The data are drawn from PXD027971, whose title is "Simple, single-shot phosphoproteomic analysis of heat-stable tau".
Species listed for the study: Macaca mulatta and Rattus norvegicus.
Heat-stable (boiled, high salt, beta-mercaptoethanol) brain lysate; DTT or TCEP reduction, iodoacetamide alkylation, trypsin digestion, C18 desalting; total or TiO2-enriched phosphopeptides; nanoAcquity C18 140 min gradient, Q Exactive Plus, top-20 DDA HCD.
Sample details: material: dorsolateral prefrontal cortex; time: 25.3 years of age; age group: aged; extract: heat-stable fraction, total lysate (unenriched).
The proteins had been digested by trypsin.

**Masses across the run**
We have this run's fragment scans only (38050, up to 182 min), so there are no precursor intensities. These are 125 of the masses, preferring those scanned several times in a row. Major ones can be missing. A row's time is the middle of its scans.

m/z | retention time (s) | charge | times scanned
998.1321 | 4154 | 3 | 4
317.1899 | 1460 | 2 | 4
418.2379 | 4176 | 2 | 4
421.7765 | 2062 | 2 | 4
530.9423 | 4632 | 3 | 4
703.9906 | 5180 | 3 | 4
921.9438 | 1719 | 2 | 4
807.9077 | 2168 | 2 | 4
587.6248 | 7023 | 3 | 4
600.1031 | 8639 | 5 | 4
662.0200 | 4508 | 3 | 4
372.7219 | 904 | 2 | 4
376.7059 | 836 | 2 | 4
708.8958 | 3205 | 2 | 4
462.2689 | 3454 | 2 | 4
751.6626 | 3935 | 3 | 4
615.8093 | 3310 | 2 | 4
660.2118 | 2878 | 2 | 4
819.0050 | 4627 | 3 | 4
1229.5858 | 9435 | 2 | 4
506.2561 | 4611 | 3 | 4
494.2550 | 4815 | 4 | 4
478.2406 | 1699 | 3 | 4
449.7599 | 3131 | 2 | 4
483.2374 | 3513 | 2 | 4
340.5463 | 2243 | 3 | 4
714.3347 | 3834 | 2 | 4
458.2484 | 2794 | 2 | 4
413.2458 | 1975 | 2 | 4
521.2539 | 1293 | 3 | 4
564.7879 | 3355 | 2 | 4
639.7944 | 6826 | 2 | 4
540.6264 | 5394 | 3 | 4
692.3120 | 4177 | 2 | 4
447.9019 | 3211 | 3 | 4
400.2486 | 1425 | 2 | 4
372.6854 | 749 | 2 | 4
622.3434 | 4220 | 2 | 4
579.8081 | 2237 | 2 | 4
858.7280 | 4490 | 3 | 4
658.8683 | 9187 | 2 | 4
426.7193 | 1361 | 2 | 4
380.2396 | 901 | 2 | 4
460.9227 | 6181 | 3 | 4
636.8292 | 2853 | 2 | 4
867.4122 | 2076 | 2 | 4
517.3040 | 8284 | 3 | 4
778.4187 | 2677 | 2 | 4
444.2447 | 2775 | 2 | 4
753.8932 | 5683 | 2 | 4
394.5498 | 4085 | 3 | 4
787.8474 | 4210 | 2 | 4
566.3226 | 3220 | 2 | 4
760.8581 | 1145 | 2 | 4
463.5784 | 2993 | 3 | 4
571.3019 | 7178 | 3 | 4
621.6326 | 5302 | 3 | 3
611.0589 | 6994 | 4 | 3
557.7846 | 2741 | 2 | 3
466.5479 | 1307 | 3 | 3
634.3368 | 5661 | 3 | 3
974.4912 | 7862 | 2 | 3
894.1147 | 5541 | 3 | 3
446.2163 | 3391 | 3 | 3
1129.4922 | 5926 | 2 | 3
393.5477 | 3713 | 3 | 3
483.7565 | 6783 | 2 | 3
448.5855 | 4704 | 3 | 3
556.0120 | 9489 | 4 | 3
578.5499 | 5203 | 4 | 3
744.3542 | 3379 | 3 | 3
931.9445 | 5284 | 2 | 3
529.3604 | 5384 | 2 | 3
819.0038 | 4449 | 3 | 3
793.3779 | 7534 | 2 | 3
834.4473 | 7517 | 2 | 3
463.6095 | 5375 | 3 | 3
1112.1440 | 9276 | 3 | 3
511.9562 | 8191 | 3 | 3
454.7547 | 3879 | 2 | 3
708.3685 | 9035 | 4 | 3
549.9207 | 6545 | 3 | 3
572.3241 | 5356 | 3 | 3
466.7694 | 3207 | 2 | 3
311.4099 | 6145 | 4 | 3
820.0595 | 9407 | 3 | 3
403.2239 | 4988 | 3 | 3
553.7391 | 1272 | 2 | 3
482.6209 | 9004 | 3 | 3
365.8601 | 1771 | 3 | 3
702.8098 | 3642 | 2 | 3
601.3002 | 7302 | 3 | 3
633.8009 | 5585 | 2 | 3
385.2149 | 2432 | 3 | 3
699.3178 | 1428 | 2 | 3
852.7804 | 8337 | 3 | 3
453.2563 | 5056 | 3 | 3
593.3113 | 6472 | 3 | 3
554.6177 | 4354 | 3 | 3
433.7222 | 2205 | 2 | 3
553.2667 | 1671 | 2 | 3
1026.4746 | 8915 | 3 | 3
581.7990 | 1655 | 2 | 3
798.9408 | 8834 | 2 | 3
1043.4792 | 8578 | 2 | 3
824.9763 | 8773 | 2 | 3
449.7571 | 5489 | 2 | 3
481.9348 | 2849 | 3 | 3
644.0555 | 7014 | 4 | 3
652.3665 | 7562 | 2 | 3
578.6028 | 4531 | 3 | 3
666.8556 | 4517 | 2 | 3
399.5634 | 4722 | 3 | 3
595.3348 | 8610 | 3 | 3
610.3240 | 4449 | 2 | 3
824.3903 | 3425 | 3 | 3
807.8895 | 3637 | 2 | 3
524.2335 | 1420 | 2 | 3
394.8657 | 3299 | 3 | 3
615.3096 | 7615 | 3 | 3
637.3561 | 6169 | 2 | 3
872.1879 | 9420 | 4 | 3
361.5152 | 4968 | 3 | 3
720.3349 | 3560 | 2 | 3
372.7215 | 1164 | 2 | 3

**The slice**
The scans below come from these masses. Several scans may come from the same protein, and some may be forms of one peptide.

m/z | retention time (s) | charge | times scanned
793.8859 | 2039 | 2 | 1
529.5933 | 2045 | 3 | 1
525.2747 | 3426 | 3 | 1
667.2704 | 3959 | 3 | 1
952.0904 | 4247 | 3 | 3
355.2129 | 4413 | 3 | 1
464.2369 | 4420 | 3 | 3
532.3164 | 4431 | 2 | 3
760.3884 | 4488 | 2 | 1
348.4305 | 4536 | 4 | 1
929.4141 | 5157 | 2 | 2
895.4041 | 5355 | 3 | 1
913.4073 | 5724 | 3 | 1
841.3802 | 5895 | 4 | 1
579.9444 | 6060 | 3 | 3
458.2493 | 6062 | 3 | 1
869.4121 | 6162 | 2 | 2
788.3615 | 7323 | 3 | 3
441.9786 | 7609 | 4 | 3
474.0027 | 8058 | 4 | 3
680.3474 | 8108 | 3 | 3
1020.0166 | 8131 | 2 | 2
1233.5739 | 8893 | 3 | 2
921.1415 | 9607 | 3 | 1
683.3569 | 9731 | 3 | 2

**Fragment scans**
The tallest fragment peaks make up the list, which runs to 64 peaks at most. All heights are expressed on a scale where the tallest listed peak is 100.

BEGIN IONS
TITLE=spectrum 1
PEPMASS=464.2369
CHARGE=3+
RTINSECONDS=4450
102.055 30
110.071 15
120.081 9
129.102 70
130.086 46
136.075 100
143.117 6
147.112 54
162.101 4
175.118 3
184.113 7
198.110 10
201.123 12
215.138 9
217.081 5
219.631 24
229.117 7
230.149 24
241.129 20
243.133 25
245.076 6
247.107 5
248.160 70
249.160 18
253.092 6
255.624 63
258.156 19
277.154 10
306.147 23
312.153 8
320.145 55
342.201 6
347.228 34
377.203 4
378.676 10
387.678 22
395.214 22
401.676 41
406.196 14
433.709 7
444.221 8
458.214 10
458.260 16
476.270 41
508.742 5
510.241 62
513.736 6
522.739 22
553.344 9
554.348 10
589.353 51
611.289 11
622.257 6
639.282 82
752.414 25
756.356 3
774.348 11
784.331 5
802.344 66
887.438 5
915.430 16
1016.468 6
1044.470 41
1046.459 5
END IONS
Sequence: TRHDEYLEVTK
Confidence: 99%
Other contenders: n/a
Protein: Microtubule associated protein 1A (EGK_17426, G7MX09)
Fragment ions: 136.075 = imm Y, 639.282 = b5, 129.102 = y1-H2O, 248.160 = y2, 802.344 = b6, 255.624 = b4++, 510.241 = b4, 320.145 = b5++, 147.112 = y1, 589.353 = y5, 130.086 = y1-NH3, 1044.470 = b8, 401.676 = b6++, 476.270 = y4, 347.228 = y3, 102.055 = imm E, 752.414 = y6, 243.133 = internal-LE, 230.149 = y2-H2O, 395.214 = b3, 522.739 = b8++, 241.129 = b2-NH3, 258.156 = b2, 249.160 = internal-YL-CO, 458.260 = y4-H2O, 915.430 = b7, 110.071 = imm H, 406.196 = internal-EYL, 201.123 = internal-VT, 774.348 = a6, 611.289 = a5, 458.214 = b7++, 198.110 = b3++, 277.154 = internal-YL, 215.138 = internal-LE-CO, 229.117 = internal-EV, 245.076 = internal-DE, 342.201 = internal-LEV, 513.736 = b8-H2O++, 253.092 = internal-HD, 622.257 = b5-NH3, 217.081 = internal-DE-CO, 784.331 = b6-H2O, 247.107 = b4-NH3++, 887.438 = a7, 377.203 = b3-H2O

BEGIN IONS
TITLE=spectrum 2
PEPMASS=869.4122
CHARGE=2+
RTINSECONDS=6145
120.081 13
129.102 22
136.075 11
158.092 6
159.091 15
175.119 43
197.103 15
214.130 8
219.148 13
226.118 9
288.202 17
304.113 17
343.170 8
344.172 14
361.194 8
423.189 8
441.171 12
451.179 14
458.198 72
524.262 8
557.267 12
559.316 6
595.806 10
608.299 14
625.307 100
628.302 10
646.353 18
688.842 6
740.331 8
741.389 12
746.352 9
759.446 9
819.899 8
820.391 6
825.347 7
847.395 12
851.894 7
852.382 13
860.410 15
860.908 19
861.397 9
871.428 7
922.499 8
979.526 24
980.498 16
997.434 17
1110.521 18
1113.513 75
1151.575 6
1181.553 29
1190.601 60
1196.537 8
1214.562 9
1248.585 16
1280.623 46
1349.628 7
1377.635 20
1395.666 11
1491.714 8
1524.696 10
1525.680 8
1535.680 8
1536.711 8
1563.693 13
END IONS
Sequence: GREDVALEQDTYWR
Confidence: 99%
Other contenders: n/a
Protein: Microtubule associated protein 1A (EGK_17426, G7MX09)
Fragment ions: 625.307 = y4, 1113.513 = b10, 458.198 = b4, 1280.623 = y10, 175.119 = y1, 1181.553 = y9, 1377.635 = b12, 860.908 = p-NH3++, 1110.521 = y8, 997.434 = y7, 159.091 = imm W, 860.410 = p-H2O++, 197.103 = b2-NH3, 344.172 = y2-NH3, 1563.693 = b13, 557.267 = b5, 441.171 = b4-NH3, 741.389 = b7, 1395.666 = y11, 136.075 = imm Y, 1524.696 = y12, 628.302 = b6, 1214.562 = b11, 361.194 = y2, 343.170 = b3, 214.130 = b2, 524.262 = y3, 1196.537 = b11-H2O, 740.331 = y5, 1349.628 = a12, 158.092 = y1-NH3

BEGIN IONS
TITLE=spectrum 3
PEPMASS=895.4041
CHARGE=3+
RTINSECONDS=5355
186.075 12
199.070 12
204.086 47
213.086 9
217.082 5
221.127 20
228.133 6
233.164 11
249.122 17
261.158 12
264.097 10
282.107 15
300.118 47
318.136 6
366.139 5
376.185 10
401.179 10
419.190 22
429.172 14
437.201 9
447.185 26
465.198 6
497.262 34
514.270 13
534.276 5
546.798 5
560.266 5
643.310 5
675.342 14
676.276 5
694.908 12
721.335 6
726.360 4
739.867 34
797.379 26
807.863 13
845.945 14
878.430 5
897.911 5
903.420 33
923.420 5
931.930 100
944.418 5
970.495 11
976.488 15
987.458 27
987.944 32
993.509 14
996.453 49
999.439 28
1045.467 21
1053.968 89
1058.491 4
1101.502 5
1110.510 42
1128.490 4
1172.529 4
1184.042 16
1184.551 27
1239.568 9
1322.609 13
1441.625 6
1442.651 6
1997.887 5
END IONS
Sequence: ESTFLDEGPDDEQEVPPREHTTR
Confidence: 99%
Other contenders: n/a
Protein: Microtubule associated protein 1A (EGK_17426, G7MX09)
Fragment ions: 931.930 = y16++, 1053.968 = y18++, 996.453 = y17++, 300.118 = b3-H2O, 1110.510 = y19++, 739.867 = y12++, 497.262 = y8++, 903.420 = y15++, 987.944 = y17-NH3++, 1184.551 = y20++ M+1, 987.458 = y17-H2O++, 447.185 = b4-H2O, 797.379 = y13++, 249.122 = y4-NH3++, 1184.042 = y20++, 976.488 = y8-NH3, 675.342 = y11++, 993.509 = y8, 514.270 = y4, 199.070 = b2-H2O, 261.158 = internal-FL, 233.164 = internal-FL-CO, 376.185 = internal-FLD, 213.086 = internal-PD, 437.201 = a4, 465.198 = b4, 546.798 = y9++, 560.266 = b5-H2O, 217.082 = b2, 643.310 = y5, 1101.502 = y19-H2O++, 923.420 = y16-NH3++

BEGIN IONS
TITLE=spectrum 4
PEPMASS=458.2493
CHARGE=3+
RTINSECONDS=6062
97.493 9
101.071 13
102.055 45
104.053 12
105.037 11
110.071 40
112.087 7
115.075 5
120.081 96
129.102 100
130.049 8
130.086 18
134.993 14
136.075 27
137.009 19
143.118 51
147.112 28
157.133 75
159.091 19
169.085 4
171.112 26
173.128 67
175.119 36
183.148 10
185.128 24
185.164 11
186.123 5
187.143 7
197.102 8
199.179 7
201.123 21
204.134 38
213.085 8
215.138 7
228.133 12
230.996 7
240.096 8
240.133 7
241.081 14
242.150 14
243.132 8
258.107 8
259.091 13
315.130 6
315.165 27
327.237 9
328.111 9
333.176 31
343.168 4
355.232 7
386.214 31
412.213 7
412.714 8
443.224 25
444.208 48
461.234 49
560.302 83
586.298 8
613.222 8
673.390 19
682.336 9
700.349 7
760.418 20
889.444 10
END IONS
Sequence: ALGLEESLVQEGK
Confidence: 99%
Other contenders: n/a
Protein: Microtubule associated protein 1A (EGK_17426, G7MX09)
Fragment ions: 129.102 = y1-H2O, 560.302 = y5, 157.133 = a2, 461.234 = y4, 444.208 = y4-NH3, 102.055 = imm E, 204.134 = y2, 333.176 = y3, 147.112 = y1, 315.165 = y3-H2O, 443.224 = y4-H2O, 185.128 = b2, 760.418 = y7, 673.390 = y6, 130.086 = y1-NH3, 242.150 = b3, 101.071 = imm Q, 682.336 = b7-H2O, 327.237 = a4, 586.298 = y11-NH3++, 700.349 = b7, 355.232 = b4, 315.130 = internal-QEG, 186.123 = y2-H2O

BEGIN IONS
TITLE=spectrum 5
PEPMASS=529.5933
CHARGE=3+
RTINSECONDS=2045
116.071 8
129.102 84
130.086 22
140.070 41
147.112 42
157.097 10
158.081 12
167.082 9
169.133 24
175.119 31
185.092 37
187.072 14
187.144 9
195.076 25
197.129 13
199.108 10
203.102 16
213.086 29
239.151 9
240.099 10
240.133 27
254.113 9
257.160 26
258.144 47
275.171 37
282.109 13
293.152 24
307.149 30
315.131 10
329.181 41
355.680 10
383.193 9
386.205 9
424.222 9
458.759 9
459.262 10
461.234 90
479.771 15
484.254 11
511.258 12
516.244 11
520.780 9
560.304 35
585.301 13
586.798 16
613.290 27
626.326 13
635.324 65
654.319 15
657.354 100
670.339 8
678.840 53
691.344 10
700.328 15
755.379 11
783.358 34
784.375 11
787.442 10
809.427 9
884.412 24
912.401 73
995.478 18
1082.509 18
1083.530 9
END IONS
Sequence: ETSPTREEPVGEQK
Confidence: 99%
Other contenders: n/a
Protein: Microtubule associated protein 1A (EGK_17426, G7MX09)
Fragment ions: 657.354 = y6, 461.234 = y4, 129.102 = y1-H2O, 912.401 = b8-H2O, 635.324 = y11++, 678.840 = y12++, 258.144 = y2-NH3, 147.112 = y1, 329.181 = y6++, 185.092 = internal-SP, 275.171 = y2, 560.304 = y5, 783.358 = b7-H2O, 213.086 = b2-H2O, 613.290 = internal-PTREE, 257.160 = y2-H2O, 169.133 = internal-PV-CO, 130.086 = y1-NH3, 203.102 = a2, 586.798 = y10++, 654.319 = b6-H2O, 187.072 = internal-GE, 197.129 = internal-PV, 516.244 = internal-TREE, 484.254 = internal-PTRE, 157.097 = internal-VG, 199.108 = internal-PT, 315.131 = internal-GEQ, 167.082 = internal-SP-H2O, 383.193 = internal-EPVG, 386.205 = y3-H2O

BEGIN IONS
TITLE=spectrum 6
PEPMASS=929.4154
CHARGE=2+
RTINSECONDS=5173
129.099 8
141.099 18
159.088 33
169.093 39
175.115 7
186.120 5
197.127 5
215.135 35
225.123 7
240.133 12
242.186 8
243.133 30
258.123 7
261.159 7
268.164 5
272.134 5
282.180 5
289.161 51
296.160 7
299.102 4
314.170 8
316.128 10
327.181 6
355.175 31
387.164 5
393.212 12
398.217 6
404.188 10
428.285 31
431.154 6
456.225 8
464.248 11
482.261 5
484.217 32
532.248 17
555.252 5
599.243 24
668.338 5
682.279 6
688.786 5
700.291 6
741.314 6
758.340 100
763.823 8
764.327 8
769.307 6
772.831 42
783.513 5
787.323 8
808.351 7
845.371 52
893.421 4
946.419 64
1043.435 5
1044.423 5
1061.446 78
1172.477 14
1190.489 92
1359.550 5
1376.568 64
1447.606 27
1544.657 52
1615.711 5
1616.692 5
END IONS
Sequence: ELAPAWEDTSPEQDNR
Confidence: 99%
Other contenders: n/a
Protein: Microtubule associated protein 1A (EGK_17426, G7MX09)
Fragment ions: 758.340 = y6, 1190.489 = y10, 1061.446 = y9, 946.419 = y8, 1376.568 = y11, 1544.657 = y13, 845.371 = y7, 289.161 = y2, 772.831 = y13++, 484.217 = internal-PAWE, 355.175 = internal-PAW, 243.133 = b2, 1447.606 = y12, 599.243 = internal-PAWED, 532.248 = y4, 1172.477 = y10-H2O, 393.212 = b4-H2O, 240.133 = internal-APA, 464.248 = b5-H2O, 316.128 = internal-WE, 404.188 = y3, 764.327 = y13-H2O++ M+1, 314.170 = b3, 763.823 = y13-H2O++, 808.351 = y14++, 225.123 = b2-H2O, 258.123 = internal-AW, 296.160 = b3-H2O, 741.314 = y6-NH3, 700.291 = internal-PAWEDT, 431.154 = internal-WED, 482.261 = b5, 668.338 = b6, 1044.423 = y9-NH3, 1043.435 = y9-H2O, 272.134 = y2-NH3, 1359.550 = y11-NH3, 688.786 = y11++, 387.164 = y3-NH3, 282.180 = internal-LAP

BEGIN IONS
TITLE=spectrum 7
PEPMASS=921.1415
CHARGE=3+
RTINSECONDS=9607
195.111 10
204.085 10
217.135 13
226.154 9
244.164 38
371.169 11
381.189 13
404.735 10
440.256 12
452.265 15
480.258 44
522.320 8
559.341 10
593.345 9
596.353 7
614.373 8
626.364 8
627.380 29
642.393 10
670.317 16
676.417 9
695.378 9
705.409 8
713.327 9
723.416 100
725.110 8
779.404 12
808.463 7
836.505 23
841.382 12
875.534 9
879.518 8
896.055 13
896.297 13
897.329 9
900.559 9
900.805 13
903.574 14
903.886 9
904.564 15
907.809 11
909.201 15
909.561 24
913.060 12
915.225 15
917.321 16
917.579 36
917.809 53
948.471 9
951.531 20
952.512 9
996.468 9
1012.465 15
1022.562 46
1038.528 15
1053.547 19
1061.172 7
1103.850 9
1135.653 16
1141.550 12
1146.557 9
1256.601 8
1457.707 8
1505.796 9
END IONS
Sequence: LMPPM(+15.99)KNEPTTPSWLADIPPWVPK
Confidence: 60%
Other contenders: LM(+15.99)PPMKNEPTTPSWLADIPPWVPK, probability 30%
Protein: Microtubule associated protein 1A (EGK_17426, G7MX09)
Fragment ions, assuming the first: 723.416 = y6, 1022.562 = y9, 480.258 = internal-PPWV, 244.164 = y2, 836.505 = y7, 951.531 = y8, 1135.653 = y10, 670.317 = internal-PTTPSW, 217.135 = a2, 381.189 = internal-PPW, 371.169 = internal-PSW, 1505.796 = y13, 713.327 = internal-PPM(+15.99)KNE, 226.154 = y2-H2O, 1256.601 = b11, 626.364 = y5

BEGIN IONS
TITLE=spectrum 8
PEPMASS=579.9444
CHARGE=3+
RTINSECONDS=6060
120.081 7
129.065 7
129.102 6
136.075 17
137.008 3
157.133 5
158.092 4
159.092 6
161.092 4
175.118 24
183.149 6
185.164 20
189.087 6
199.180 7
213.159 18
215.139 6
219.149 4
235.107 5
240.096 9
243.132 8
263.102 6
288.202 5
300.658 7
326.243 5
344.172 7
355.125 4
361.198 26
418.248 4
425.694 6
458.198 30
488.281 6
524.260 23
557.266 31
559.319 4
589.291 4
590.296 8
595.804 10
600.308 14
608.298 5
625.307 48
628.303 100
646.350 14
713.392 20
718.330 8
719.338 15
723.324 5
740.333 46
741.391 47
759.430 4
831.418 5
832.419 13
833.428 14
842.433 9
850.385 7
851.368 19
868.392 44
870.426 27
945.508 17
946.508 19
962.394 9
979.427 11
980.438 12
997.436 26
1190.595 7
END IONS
Same neutral mass as scan 2, at another charge. Shared peaks include scan 2's b6, b7, y1, y2, y3, y4, y5 and y7.
Sequence: GREDVALEQDTYWR
Confidence: 99%
Other contenders: n/a
Protein: Microtubule associated protein 1A (EGK_17426, G7MX09)
Fragment ions: 628.303 = b6, 625.307 = y4, 741.391 = b7, 740.333 = y5, 868.392 = y6, 557.266 = b5, 458.198 = b4, 870.426 = b8, 361.198 = y2, 997.436 = y7, 175.118 = y1, 524.260 = y3, 713.392 = a7, 851.368 = y6-NH3, 136.075 = imm Y, 600.308 = a6, 980.438 = y7-H2O M+1, 979.427 = y7-H2O, 842.433 = a8, 243.132 = internal-LE, 850.385 = y6-H2O, 344.172 = y2-NH3, 159.092 = imm W, 425.694 = y6-H2O++, 215.139 = internal-LE-CO, 158.092 = y1-NH3

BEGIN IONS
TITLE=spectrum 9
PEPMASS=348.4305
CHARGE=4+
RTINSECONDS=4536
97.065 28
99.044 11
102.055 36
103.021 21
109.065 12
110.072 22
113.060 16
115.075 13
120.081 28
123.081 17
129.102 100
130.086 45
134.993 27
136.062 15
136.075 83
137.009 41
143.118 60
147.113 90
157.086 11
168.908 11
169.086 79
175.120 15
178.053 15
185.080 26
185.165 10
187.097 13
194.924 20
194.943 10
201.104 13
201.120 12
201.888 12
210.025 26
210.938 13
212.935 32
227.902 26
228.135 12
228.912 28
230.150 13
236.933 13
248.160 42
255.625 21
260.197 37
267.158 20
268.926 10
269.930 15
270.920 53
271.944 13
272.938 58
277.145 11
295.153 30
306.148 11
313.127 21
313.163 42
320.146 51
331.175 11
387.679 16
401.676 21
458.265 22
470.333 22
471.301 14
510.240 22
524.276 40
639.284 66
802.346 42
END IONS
Same neutral mass as scan 1, at another charge. Shared peaks include scan 1's b4, b4++, b5, b5++, b6, b6++, y1 and y2.
Sequence: TRHDEYLEVTK
Confidence: 99%
Other contenders: n/a
Protein: Microtubule associated protein 1A (EGK_17426, G7MX09)
Fragment ions: 129.102 = y1-H2O, 147.113 = y1, 136.075 = imm Y, 639.284 = b5, 320.146 = b5++, 130.086 = y1-NH3, 802.346 = b6, 248.160 = y2, 102.055 = imm E, 110.072 = imm H, 458.265 = y4-H2O, 510.240 = b4, 401.676 = b6++, 255.625 = b4++, 230.150 = y2-H2O

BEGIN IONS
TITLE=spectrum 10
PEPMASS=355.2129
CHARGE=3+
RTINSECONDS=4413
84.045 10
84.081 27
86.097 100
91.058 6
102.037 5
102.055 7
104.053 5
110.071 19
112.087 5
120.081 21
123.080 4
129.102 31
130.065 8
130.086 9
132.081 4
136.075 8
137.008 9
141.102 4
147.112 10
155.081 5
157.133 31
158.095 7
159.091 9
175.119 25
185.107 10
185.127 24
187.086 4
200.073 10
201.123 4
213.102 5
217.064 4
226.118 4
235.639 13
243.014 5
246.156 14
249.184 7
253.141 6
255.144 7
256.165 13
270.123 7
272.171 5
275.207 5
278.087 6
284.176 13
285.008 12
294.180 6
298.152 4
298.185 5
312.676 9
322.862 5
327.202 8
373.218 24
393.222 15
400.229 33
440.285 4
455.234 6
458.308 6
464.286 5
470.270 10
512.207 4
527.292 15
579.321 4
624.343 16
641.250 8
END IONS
Sequence: ALALAPGPPTR
Confidence: 98%
Other contenders: n/a
Protein: Microtubule associated protein 1A (EGK_17426, G7MX09)
Fragment ions: 86.097 = imm L/I, 157.133 = a2, 175.119 = y1, 185.127 = b2, 373.218 = y3, 624.343 = y6, 527.292 = y5, 256.165 = b3, 235.639 = y4++, 470.270 = y4, 312.676 = y6++, 255.144 = y5-H2O++, 112.087 = imm R-NH3, 155.081 = internal-PG, 440.285 = b5, 226.118 = internal-APG

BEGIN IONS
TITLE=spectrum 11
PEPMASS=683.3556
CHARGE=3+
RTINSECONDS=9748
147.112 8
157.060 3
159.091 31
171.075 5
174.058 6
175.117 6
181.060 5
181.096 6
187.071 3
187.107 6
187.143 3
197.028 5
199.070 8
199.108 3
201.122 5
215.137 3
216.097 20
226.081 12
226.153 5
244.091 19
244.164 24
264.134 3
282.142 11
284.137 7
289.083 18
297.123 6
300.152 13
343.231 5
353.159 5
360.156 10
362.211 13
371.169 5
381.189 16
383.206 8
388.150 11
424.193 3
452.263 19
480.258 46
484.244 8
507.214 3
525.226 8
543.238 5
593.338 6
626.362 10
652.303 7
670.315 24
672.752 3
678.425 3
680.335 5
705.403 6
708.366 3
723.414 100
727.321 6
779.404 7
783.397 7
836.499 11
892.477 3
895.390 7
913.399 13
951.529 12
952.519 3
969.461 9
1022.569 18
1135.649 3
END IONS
Sequence: NEPTTPSWLADIPPWVPK
Confidence: 99%
Other contenders: n/a
Protein: Microtubule associated protein 1A (EGK_17426, G7MX09)
Fragment ions: 723.414 = y6, 480.258 = internal-PPWV, 159.091 = imm W, 244.164 = y2, 670.315 = internal-PTTPSW, 216.097 = a2, 244.091 = b2, 1022.569 = y9, 381.189 = internal-PPW, 362.211 = y6++, 913.399 = b8, 300.152 = internal-PTT, 226.081 = b2-H2O, 951.529 = y8, 282.142 = internal-PTT-H2O, 836.499 = y7, 626.362 = y5, 525.226 = b5-H2O, 383.206 = internal-PWV, 147.112 = y1, 284.137 = internal-PW, 895.390 = b8-H2O, 181.096 = internal-PT-H2O, 727.321 = b7, 371.169 = internal-PSW, 353.159 = internal-PSW-H2O, 543.238 = b5, 226.153 = y2-H2O, 343.231 = y3, 199.108 = internal-PT, 187.071 = internal-AD, 1135.649 = y10

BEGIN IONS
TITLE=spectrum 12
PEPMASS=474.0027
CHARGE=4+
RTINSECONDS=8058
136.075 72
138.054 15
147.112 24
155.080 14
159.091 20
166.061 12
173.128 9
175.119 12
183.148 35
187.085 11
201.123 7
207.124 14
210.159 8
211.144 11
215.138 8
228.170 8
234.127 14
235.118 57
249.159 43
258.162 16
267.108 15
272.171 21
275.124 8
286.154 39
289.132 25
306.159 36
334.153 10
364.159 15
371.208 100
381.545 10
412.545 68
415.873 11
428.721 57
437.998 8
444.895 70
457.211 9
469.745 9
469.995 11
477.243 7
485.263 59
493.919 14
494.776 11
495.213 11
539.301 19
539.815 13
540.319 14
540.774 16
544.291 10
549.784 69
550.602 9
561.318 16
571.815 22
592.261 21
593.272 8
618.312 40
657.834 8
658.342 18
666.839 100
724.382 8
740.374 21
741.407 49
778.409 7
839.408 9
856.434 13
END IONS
Sequence: KVWFPHELDGQGARPR
Confidence: 99%
Other contenders: n/a
Protein: Microtubule associated protein 1A (EGK_17426, G7MX09)
Fragment ions: 371.208 = y7++, 666.839 = y12++, 444.895 = y12+++, 549.784 = y10++, 412.545 = y11+++, 485.263 = y9++, 235.118 = internal-PH, 428.721 = y8++, 741.407 = y7, 618.312 = y11++, 286.154 = internal-VW, 306.159 = internal-WF-CO, 272.171 = y2, 740.374 = y13++, 159.091 = imm W, 539.301 = y5-NH3, 561.318 = b4, 540.774 = y10-H2O++, 364.159 = internal-PHE, 267.108 = internal-HE, 493.919 = y13+++, 207.124 = internal-PH-CO, 856.434 = y8, 175.119 = y1, 469.995 = p-NH3++++ M+1, 211.144 = b2-NH3, 544.291 = b4-NH3, 334.153 = internal-WF, 839.408 = y8-NH3, 469.745 = p-NH3++++, 210.159 = b2-H2O, 228.170 = b2, 724.382 = y7-NH3, 657.834 = y12-H2O++, 477.243 = internal-PHEL

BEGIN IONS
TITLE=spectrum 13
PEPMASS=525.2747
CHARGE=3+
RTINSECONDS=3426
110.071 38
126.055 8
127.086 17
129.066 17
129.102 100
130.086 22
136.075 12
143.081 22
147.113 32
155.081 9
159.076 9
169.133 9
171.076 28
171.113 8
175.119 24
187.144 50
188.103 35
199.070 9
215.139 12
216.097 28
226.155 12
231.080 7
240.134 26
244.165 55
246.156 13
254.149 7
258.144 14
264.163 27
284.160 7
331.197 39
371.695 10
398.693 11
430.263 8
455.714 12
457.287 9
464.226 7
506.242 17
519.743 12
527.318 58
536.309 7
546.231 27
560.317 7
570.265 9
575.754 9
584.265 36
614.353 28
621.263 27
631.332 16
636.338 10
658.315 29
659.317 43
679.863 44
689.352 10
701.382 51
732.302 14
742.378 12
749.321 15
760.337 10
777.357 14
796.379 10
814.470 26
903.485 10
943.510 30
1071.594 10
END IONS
Sequence: NTSAEKELSSPVSPK
Confidence: 99%
Other contenders: n/a
Protein: Microtubule associated protein 1A (EGK_17426, G7MX09)
Fragment ions: 129.102 = y1-H2O, 527.318 = y5, 244.165 = y2, 701.382 = y7, 679.863 = y13++, 331.197 = y3, 188.103 = a2, 147.113 = y1, 943.510 = y9, 216.097 = b2, 614.353 = y6, 264.163 = y5++, 814.470 = y8, 130.086 = y1-NH3, 226.155 = y2-H2O, 1071.594 = y10, 760.337 = b7, 636.338 = y12++, 199.070 = b2-NH3, 430.263 = y4, 536.309 = y10++, 284.160 = internal-SPV

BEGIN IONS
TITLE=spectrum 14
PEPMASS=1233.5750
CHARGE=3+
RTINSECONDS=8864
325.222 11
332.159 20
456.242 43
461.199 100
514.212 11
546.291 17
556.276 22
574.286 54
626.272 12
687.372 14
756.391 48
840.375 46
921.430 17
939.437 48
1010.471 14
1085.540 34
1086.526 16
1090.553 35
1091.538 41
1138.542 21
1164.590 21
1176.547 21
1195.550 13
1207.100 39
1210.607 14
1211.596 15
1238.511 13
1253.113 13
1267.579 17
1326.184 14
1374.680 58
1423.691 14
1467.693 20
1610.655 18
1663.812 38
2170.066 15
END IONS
Sequence: SPFEIIS(+79.97)PPAS(+79.97)PPEMVGQRVPSAPGQESPIPDPK
Confidence: 80%
Other contenders: n/a
Protein: Microtubule associated protein 1A (EGK_17426, G7MX09), if the peptide is right
Fragment ions: 461.199 = b4, 1374.680 = y26++, 574.286 = b5, 756.391 = b7-H3PO4, 456.242 = y4, 1091.538 = b20-H3PO4++, 1207.100 = y23++, 556.276 = b5-H2O, 1164.590 = y11, 332.159 = b3, 546.291 = a5, 687.372 = b6

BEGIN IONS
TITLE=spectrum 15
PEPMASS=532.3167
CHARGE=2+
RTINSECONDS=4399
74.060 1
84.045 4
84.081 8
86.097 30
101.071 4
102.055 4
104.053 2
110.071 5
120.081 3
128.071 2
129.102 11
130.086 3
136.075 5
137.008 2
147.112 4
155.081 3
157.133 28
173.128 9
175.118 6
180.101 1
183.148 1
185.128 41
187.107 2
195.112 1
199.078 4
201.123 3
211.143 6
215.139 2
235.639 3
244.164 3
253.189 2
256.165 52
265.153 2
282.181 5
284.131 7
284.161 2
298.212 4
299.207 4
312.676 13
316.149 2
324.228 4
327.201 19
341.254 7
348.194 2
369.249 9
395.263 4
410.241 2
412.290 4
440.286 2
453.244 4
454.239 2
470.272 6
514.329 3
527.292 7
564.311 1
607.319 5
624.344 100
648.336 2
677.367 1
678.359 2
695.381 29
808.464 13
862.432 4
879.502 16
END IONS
Same neutral mass as scan 10, at another charge and at about the same time. Recurring here: that scan's b2, b3, b5, y1, y4, y5, y6 and y6++.
Sequence: ALALAPGPPTR
Confidence: 99%
Other contenders: n/a
Protein: Microtubule associated protein 1A (EGK_17426, G7MX09)
Fragment ions: 624.344 = y6, 256.165 = b3, 185.128 = b2, 86.097 = imm L/I, 695.381 = y7, 157.133 = a2, 879.502 = y9, 808.464 = y8, 312.676 = y6++, 369.249 = b4, 527.292 = y5, 341.254 = a4, 175.118 = y1, 470.272 = y4, 282.181 = internal-LAP, 607.319 = y6-NH3, 412.290 = a5, 453.244 = y4-NH3, 298.212 = internal-LAL, 155.081 = internal-PG, 440.286 = b5, 348.194 = y7++, 678.359 = y7-NH3, 74.060 = imm T, 195.112 = internal-PP, 677.367 = y7-H2O

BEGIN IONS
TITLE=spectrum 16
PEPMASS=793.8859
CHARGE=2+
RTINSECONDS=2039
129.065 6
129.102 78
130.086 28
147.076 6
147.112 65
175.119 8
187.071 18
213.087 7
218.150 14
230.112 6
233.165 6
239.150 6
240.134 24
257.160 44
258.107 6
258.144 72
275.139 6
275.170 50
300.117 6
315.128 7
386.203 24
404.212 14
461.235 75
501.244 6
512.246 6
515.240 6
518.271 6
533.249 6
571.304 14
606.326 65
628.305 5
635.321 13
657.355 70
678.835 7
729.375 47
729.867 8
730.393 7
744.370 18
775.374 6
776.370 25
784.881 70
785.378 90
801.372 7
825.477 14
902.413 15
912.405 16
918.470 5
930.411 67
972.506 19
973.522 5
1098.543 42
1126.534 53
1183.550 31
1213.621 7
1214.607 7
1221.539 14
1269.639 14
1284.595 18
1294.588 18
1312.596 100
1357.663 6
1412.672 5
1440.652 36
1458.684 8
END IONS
The same neutral mass as scan 5, in a different charge state and at about the same time. Recurring here: scan 5's y1, y2, y4, y6, y11++ and y12++.
Sequence: ETSPTREEPVGEQK
Confidence: 99%
Other contenders: n/a
Protein: Microtubule associated protein 1A (EGK_17426, G7MX09)
Fragment ions: 1312.596 = b12, 785.378 = p-H2O++ M+1, 129.102 = y1-H2O, 461.235 = y4, 258.144 = y2-NH3, 784.881 = p-H2O++, 657.355 = y6, 930.411 = b8, 147.112 = y1, 1126.534 = b10, 275.170 = y2, 257.160 = y2-H2O, 1098.543 = a10, 1440.652 = b13, 1183.550 = b11, 130.086 = y1-NH3, 386.203 = y3-H2O, 1284.595 = a12, 187.071 = internal-GE, 1294.588 = b12-H2O, 912.405 = b8-H2O, 902.413 = a8, 1269.639 = y11, 404.212 = y3, 635.321 = y11++, 801.372 = b7, 678.835 = y12++, 315.128 = internal-GEQ, 213.087 = b2-H2O, 258.107 = internal-EQ, 512.246 = internal-REEP, 300.117 = b3-H2O, 230.112 = internal-EQ-CO

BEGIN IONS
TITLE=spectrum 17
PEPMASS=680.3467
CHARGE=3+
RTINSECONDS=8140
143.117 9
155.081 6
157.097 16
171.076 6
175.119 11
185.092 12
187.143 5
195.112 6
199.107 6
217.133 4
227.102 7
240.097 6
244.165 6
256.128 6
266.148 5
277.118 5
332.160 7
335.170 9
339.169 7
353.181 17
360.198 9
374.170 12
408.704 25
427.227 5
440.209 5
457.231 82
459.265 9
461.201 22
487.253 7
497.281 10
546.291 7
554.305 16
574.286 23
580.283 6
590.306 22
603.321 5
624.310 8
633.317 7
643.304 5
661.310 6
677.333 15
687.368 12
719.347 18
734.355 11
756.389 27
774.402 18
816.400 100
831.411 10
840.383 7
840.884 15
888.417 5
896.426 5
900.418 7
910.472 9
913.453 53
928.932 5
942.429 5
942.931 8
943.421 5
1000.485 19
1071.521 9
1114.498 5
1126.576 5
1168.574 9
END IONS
Sequence: SPFEIISPPASPPEMVGQR
Confidence: 99%
Other contenders: n/a
Protein: Microtubule associated protein 1A (EGK_17426, G7MX09)
Fragment ions: 816.400 = y7, 457.231 = y8++, 913.453 = y8, 756.389 = b7-H2O, 408.704 = y7++, 574.286 = b5, 461.201 = b4, 590.306 = y5, 1000.485 = y9, 719.347 = y6, 774.402 = b7, 353.181 = internal-SPPA, 157.097 = a2, 687.368 = b6, 374.170 = internal-PFE, 185.092 = b2, 175.119 = y1, 459.265 = y4, 360.198 = y3, 1168.574 = y11, 1071.521 = y10, 624.310 = y12-H2O++, 546.291 = a5, 487.253 = internal-PFEI, 332.160 = b3, 633.317 = y12++, 227.102 = internal-PE, 195.112 = internal-PP, 256.128 = internal-PAS, 199.107 = internal-PE-CO, 266.148 = internal-PPA, 1126.576 = b11, 277.118 = internal-FE, 896.426 = y8-NH3

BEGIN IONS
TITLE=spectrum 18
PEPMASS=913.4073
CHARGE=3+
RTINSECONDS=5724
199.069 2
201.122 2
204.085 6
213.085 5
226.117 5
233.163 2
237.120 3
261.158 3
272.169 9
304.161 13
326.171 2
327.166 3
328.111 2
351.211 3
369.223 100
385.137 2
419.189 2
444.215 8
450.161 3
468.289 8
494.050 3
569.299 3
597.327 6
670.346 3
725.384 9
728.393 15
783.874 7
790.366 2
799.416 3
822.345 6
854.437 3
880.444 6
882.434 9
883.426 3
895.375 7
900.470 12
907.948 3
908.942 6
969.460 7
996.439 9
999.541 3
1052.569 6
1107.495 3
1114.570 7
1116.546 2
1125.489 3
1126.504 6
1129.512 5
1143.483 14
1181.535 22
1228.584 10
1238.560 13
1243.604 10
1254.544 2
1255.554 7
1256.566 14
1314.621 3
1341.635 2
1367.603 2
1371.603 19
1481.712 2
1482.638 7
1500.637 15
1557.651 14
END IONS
Sequence: YTEERESTFLDEGPDDEQEVPPR
Confidence: 99%
Other contenders: n/a
Protein: Microtubule associated protein 1A (EGK_17426, G7MX09)
Fragment ions: 369.223 = y3, 1181.535 = y10, 1371.603 = b11, 1500.637 = b12, 1256.566 = b10, 1143.483 = b9, 1557.651 = b13, 1238.560 = y11, 1228.584 = a10, 272.169 = y2, 725.384 = y6, 996.439 = b8, 468.289 = y4, 895.375 = b7, 1482.638 = y13, 969.460 = y8, 597.327 = y5, 213.085 = internal-PD, 351.211 = y3-H2O, 261.158 = internal-FL, 854.437 = y7, 237.120 = a2, 1125.489 = b9-H2O, 233.163 = internal-FL-CO, 1367.603 = y12, 328.111 = internal-PDD, 326.171 = internal-EVP

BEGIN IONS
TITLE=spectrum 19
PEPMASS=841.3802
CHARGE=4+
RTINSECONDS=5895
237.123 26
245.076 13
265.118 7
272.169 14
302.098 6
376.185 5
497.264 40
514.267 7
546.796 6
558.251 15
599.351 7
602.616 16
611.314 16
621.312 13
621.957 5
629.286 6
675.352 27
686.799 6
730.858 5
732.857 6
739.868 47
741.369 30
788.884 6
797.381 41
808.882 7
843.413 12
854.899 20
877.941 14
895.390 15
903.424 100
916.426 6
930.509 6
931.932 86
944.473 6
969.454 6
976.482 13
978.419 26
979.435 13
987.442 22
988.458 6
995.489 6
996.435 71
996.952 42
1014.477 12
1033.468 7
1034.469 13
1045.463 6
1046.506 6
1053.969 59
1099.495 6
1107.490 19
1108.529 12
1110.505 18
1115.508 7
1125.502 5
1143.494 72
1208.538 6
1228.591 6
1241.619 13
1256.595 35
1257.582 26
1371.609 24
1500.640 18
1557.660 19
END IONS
Compared with scan 18, this peptide measures about 624.29 Da heavier. Recurring here: scan 18's b7, b8, b9, b11, b12 and b13.
Sequence: YTEERESTFLDEGPDDEQEVPPREHTTR
Confidence: 99%
Other contenders: n/a
Protein: Microtubule associated protein 1A (EGK_17426, G7MX09)
Fragment ions: 903.424 = y15++, 931.932 = y16++, 1143.494 = b9, 996.435 = b8, 1053.969 = y18++, 739.868 = y12++, 797.381 = y13++, 497.264 = y8++, 1256.595 = b10, 675.352 = y11++, 978.419 = b8-H2O, 237.123 = a2, 1371.609 = b11, 987.442 = y17-H2O++, 854.899 = y14++, 1557.660 = b13, 1500.640 = b12, 1110.505 = y19++, 602.616 = y15+++, 611.314 = y10++, 895.390 = b7, 976.482 = y8-NH3, 245.076 = internal-DE, 621.312 = internal-PREHT, 514.267 = y4, 265.118 = b2, 1033.468 = y26+++, 1045.463 = y18-NH3++, 788.884 = y13-NH3++, 302.098 = internal-DEG, 546.796 = y9++, 730.858 = y12-H2O++, 376.185 = internal-FLD, 1125.502 = b9-H2O

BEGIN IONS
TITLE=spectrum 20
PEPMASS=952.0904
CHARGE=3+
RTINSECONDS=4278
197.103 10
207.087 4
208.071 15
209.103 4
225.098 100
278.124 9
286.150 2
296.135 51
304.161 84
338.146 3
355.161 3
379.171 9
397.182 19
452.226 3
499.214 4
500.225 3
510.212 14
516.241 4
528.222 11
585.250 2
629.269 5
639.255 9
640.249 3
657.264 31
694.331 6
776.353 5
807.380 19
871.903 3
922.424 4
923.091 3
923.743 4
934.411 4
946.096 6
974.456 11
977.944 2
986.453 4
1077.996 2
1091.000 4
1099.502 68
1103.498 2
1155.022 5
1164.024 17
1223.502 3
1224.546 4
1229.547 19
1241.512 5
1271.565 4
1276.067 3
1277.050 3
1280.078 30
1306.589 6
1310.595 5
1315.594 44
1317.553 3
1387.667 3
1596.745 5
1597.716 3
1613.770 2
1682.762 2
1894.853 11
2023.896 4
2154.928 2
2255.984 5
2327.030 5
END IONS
Sequence: SHATMEPEQTEPEQREPTPYPDER
Confidence: 99%
Other contenders: n/a
Protein: Microtubule associated protein 1A (EGK_17426, G7MX09)
Fragment ions: 225.098 = b2, 304.161 = y2, 1099.502 = y18++, 296.135 = b3, 1315.594 = y22++, 657.264 = b6, 1280.078 = y21++, 1229.547 = y20++, 397.182 = b4, 807.380 = y13++, 1164.024 = y19++, 510.212 = b5-H2O, 528.222 = b5, 974.456 = y8, 197.103 = a2, 379.171 = b4-H2O, 278.124 = b3-H2O, 639.255 = b6-H2O, 694.331 = y11++, 1306.589 = y22-H2O++, 1155.022 = y19-H2O++, 776.353 = y6, 629.269 = a6, 2327.030 = y19, 1241.512 = b11, 516.241 = y4, 209.103 = internal-HA, 986.453 = y16++, 207.087 = b2-H2O, 922.424 = y15++, 499.214 = y4-NH3, 500.225 = a5, 355.161 = internal-PEQ, 1223.502 = b11-H2O, 871.903 = y14++, 1387.667 = y11, 1103.498 = y9, 585.250 = internal-PEQTE, 977.944 = y16-NH3++, 286.150 = y2-H2O

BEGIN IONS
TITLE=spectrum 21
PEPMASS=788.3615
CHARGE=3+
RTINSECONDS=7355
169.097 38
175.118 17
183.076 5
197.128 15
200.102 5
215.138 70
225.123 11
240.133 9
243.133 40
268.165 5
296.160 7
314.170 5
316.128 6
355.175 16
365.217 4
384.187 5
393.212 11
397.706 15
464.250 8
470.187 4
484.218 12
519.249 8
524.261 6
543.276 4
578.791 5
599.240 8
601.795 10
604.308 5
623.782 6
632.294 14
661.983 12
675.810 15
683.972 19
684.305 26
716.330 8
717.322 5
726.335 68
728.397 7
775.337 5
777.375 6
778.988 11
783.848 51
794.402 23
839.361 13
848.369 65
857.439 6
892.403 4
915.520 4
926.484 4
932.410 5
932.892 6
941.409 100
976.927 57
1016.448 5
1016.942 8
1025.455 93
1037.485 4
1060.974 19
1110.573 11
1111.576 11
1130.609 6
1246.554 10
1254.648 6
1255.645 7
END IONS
Relative to scan 6, the neutral mass is about 505.25 Da heavier. The peaks in common include that scan's b2 and b3. Moved by the same mass, divided by the ion's charge: that scan's y2 to 794.402 (y5 here), y4 to 1037.485 (y7 here), y11++ to 941.409 (y14++ here), y13++ to 1025.455 (y16++ here), y14++ to 1060.974 (y17++ here).
Sequence: ELAPAWEDTSPEQDNRYWR
Confidence: 99%
Other contenders: n/a
Protein: Microtubule associated protein 1A (EGK_17426, G7MX09)
Fragment ions: 941.409 = y14++, 1025.455 = y16++, 215.138 = a2, 726.335 = y11++, 848.369 = y13++, 976.927 = y15++, 783.848 = y12++, 243.133 = b2, 169.097 = internal-AP, 684.305 = y16+++ M+1, 794.402 = y5, 683.972 = y16+++, 1060.974 = y17++, 175.118 = y1, 355.175 = internal-PAW, 675.810 = y10++, 397.706 = y5++, 632.294 = y9++, 839.361 = y13-H2O++, 484.218 = internal-PAWE, 225.123 = b2-H2O, 393.212 = b4-H2O, 1246.554 = y9-NH3, 240.133 = internal-APA, 1016.942 = y16-NH3++, 519.249 = y7++, 464.250 = b5-H2O, 599.240 = internal-PAWED, 296.160 = b3-H2O, 932.892 = y14-NH3++, 316.128 = internal-WE, 777.375 = y5-NH3, 623.782 = y9-NH3++, 524.261 = y3, 314.170 = b3, 775.337 = y12-NH3++, 1016.448 = y16-H2O++, 932.410 = y14-H2O++, 1037.485 = y7, 892.403 = y6-NH3, 470.187 = internal-PEQD

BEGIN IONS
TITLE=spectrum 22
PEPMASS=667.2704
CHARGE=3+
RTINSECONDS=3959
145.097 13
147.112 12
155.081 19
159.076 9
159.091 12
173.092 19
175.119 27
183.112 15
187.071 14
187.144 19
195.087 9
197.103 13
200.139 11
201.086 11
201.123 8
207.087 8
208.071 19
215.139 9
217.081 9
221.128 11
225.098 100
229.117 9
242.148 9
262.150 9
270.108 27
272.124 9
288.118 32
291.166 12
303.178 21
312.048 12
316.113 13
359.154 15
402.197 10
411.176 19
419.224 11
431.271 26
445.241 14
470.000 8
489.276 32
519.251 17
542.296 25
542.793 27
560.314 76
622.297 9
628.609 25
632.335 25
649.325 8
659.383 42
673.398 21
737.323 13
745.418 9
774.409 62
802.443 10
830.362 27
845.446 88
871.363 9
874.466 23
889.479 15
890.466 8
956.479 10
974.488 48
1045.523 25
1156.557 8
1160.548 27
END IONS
Sequence: SHWDDSTS(+79.97)DSELEKGAR
Confidence: 45%
Other contenders: SHWDDS(+79.97)TSDSELEKGAR, probability 30%; SHWDDST(+79.97)SDSELEKGAR, probability 20%
Protein: Microtubule associated protein 1A (EGK_17426, G7MX09)
Fragment ions, assuming the first: 225.098 = b2, 560.314 = y5, 175.119 = y1, 431.271 = y4, 542.296 = y5-H2O, 303.178 = y3, 673.398 = y6, 411.176 = b3, 889.479 = y8, 445.241 = y8++, 197.103 = a2, 159.091 = imm W, 802.443 = y7, 207.087 = b2-H2O
Likely interfering peptide: ATDAEADVASLNR [z=2] - 173.092 = b2, 288.118 = b3, 359.154 = b4, 489.276 = y4, 659.383 = y6, 774.409 = y7, 845.446 = y8, 974.488 = y9, 1045.523 = y10, 1160.548 = y11

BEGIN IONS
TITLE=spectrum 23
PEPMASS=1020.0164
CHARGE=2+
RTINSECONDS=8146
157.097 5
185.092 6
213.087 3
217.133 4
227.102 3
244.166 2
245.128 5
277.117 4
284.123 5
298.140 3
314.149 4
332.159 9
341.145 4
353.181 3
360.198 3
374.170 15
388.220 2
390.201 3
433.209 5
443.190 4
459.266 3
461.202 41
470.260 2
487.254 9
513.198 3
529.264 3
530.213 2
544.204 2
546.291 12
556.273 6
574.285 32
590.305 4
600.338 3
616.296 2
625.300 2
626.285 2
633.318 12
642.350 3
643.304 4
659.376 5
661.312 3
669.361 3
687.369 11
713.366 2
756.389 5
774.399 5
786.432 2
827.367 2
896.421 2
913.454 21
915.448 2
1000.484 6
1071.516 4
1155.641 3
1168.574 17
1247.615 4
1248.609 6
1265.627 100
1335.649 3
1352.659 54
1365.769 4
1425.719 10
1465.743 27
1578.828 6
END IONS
Same neutral mass as scan 17, in a different charge state and at about the same time. Shared peaks include that scan's y3, y4, y5, y8, y9, y10, y11 and y12++.
Sequence: SPFEIISPPASPPEMVGQR
Confidence: 99%
Other contenders: n/a
Protein: Microtubule associated protein 1A (EGK_17426, G7MX09)
Fragment ions: 1265.627 = y12, 1352.659 = y13, 461.202 = b4, 574.285 = b5, 1465.743 = y14, 913.454 = y8, 1168.574 = y11, 374.170 = internal-PFE, 546.291 = a5, 633.318 = y12++, 687.369 = b6, 487.254 = internal-PFEI, 332.159 = b3, 1000.484 = y9, 556.273 = b5-H2O, 185.092 = b2, 1578.828 = y15, 1248.609 = y12-NH3, 774.399 = b7, 245.128 = internal-PF, 157.097 = a2, 756.389 = b7-H2O, 659.376 = a6, 433.209 = a4, 443.190 = b4-H2O, 217.133 = internal-PF-CO, 1247.615 = y12-H2O, 590.305 = y5, 277.117 = internal-FE, 314.149 = b3-H2O, 1071.516 = y10, 459.266 = y4, 227.102 = internal-PE, 390.201 = internal-FEI, 669.361 = b6-H2O, 360.198 = y3, 600.338 = internal-PFEII, 353.181 = internal-SPPA, 896.421 = y8-NH3

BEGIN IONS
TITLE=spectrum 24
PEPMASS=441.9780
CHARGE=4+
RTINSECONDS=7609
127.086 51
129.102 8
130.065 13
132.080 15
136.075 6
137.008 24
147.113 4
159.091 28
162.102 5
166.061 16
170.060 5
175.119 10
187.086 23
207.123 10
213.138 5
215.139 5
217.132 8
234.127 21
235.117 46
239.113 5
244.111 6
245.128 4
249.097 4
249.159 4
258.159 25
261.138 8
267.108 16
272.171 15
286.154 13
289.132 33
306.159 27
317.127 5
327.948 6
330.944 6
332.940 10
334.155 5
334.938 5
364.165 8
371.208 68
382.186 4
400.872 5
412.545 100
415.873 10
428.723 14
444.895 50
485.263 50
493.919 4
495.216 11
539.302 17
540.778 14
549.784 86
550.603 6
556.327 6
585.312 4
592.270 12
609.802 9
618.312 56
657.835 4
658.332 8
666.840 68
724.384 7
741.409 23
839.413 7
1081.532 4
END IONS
Against scan 12, this peptide measures about 128.10 Da lighter. Recurring here: scan 12's y8++, y9++, y10++, y11++, y11+++, y12++, y12+++ and y13+++.
Sequence: VWFPHELDGQGARPR
Confidence: 99%
Other contenders: n/a
Protein: Microtubule associated protein 1A (EGK_17426, G7MX09)
Fragment ions: 412.545 = y11+++, 549.784 = y10++, 371.208 = y7++, 666.840 = y12++, 618.312 = y11++, 485.263 = y9++, 444.895 = y12+++, 235.117 = internal-PH, 159.091 = imm W, 306.159 = internal-WF-CO, 258.159 = a2, 741.409 = y7, 539.302 = y5-NH3, 267.108 = internal-HE, 272.171 = y2, 540.778 = y10-H2O++, 428.723 = y8++, 286.154 = b2, 592.270 = internal-PHELD, 495.216 = internal-HELD, 207.123 = internal-PH-CO, 175.119 = y1, 609.802 = y11-NH3++, 217.132 = internal-FP-CO, 658.332 = y12-NH3++, 724.384 = y7-NH3, 839.413 = y8-NH3, 556.327 = y5, 239.113 = internal-HE-CO, 334.155 = internal-WF, 493.919 = y13+++, 249.097 = internal-HE-H2O, 382.186 = internal-FPH, 657.835 = y12-H2O++, 245.128 = internal-FP, 1081.532 = y10-NH3

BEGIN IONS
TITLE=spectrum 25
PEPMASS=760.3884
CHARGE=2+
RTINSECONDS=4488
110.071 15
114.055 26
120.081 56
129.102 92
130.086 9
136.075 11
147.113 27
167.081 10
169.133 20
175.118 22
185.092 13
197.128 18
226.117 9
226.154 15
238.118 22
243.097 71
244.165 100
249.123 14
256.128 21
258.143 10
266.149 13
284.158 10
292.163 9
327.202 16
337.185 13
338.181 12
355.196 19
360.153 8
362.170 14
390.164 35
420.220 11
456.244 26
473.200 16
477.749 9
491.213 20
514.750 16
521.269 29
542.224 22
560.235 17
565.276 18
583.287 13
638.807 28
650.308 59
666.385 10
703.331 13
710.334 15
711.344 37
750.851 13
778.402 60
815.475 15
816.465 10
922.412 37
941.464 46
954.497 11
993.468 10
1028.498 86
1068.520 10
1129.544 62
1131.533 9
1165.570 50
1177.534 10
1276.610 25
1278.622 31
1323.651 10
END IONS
Sequence: VPSAPGQ(+0.98)ESPIPDPK
Confidence: 95%
Other contenders: n/a
Protein: Microtubule associated protein 1A (EGK_17426, G7MX09)
Fragment ions: 244.165 = y2, 129.102 = y1-H2O, 1165.570 = y11, 147.113 = y1, 456.244 = y4, 1276.610 = b13, 238.118 = internal-PSA-H2O, 256.128 = internal-PSA, 169.133 = a2, 355.196 = b4, 197.128 = b2, 327.202 = a4, 226.154 = y2-H2O, 583.287 = y11++, 266.149 = b3-H2O, 337.185 = b4-H2O, 284.158 = b3, 1323.651 = y13, 1068.520 = y10, 666.385 = y6, 130.086 = y1-NH3, 226.117 = internal-APG

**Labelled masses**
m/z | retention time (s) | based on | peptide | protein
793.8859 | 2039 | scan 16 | ETSPTREEPVGEQK | Microtubule associated protein 1A (G7MX09)
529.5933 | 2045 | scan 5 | ETSPTREEPVGEQK | Microtubule associated protein 1A (G7MX09)
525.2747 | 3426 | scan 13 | NTSAEKELSSPVSPK | Microtubule associated protein 1A (G7MX09)
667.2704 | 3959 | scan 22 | SHWDDSTS(+79.97)DSELEKGAR (site uncertain) | Microtubule associated protein 1A (G7MX09)
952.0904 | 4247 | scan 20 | SHATMEPEQTEPEQREPTPYPDER | Microtubule associated protein 1A (G7MX09)
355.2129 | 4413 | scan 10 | ALALAPGPPTR | Microtubule associated protein 1A (G7MX09)
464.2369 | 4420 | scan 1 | TRHDEYLEVTK | Microtubule associated protein 1A (G7MX09)
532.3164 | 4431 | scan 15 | ALALAPGPPTR | Microtubule associated protein 1A (G7MX09)
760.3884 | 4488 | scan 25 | VPSAPGQ(+0.98)ESPIPDPK | Microtubule associated protein 1A (G7MX09)
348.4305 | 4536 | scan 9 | TRHDEYLEVTK | Microtubule associated protein 1A (G7MX09)
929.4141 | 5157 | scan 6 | ELAPAWEDTSPEQDNR | Microtubule associated protein 1A (G7MX09)
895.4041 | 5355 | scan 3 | ESTFLDEGPDDEQEVPPREHTTR | Microtubule associated protein 1A (G7MX09)
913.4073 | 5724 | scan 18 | YTEERESTFLDEGPDDEQEVPPR | Microtubule associated protein 1A (G7MX09)
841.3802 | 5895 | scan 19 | YTEERESTFLDEGPDDEQEVPPREHTTR | Microtubule associated protein 1A (G7MX09)
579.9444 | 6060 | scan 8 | GREDVALEQDTYWR | Microtubule associated protein 1A (G7MX09)
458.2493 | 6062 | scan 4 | ALGLEESLVQEGK | Microtubule associated protein 1A (G7MX09)
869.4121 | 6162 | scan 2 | GREDVALEQDTYWR | Microtubule associated protein 1A (G7MX09)
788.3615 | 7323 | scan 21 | ELAPAWEDTSPEQDNRYWR | Microtubule associated protein 1A (G7MX09)
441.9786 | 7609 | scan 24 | VWFPHELDGQGARPR | Microtubule associated protein 1A (G7MX09)
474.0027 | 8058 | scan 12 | KVWFPHELDGQGARPR | Microtubule associated protein 1A (G7MX09)
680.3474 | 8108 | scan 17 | SPFEIISPPASPPEMVGQR | Microtubule associated protein 1A (G7MX09)
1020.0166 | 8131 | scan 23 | SPFEIISPPASPPEMVGQR | Microtubule associated protein 1A (G7MX09)
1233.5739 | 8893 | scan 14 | SPFEIIS(+79.97)PPAS(+79.97)PPEMVGQRVPSAPGQESPIPDPK (uncertain) | Microtubule associated protein 1A (G7MX09), if the peptide is right
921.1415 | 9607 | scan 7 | LMPPM(+15.99)KNEPTTPSWLADIPPWVPK (site uncertain) | Microtubule associated protein 1A (G7MX09)
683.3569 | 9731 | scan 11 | NEPTTPSWLADIPPWVPK | Microtubule associated protein 1A (G7MX09)

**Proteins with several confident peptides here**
- Scans 1, 2, 3, 4, 5, 6, 7, 8, 9, 10, 11, 12, 13, 15, 16, 17, 18, 19, 20, 21, 22, 23, 24 and 25: 19 peptides of Microtubule associated protein 1A (EGK_17426, G7MX09). These scans cover residues 1901-1913, 1933-1979, 1986-2029, 2072-2129, 2221-2244, 2291-2305, 2380-2396 and 2482-2503 of its 2992 residues. Scan 14 may belong here too.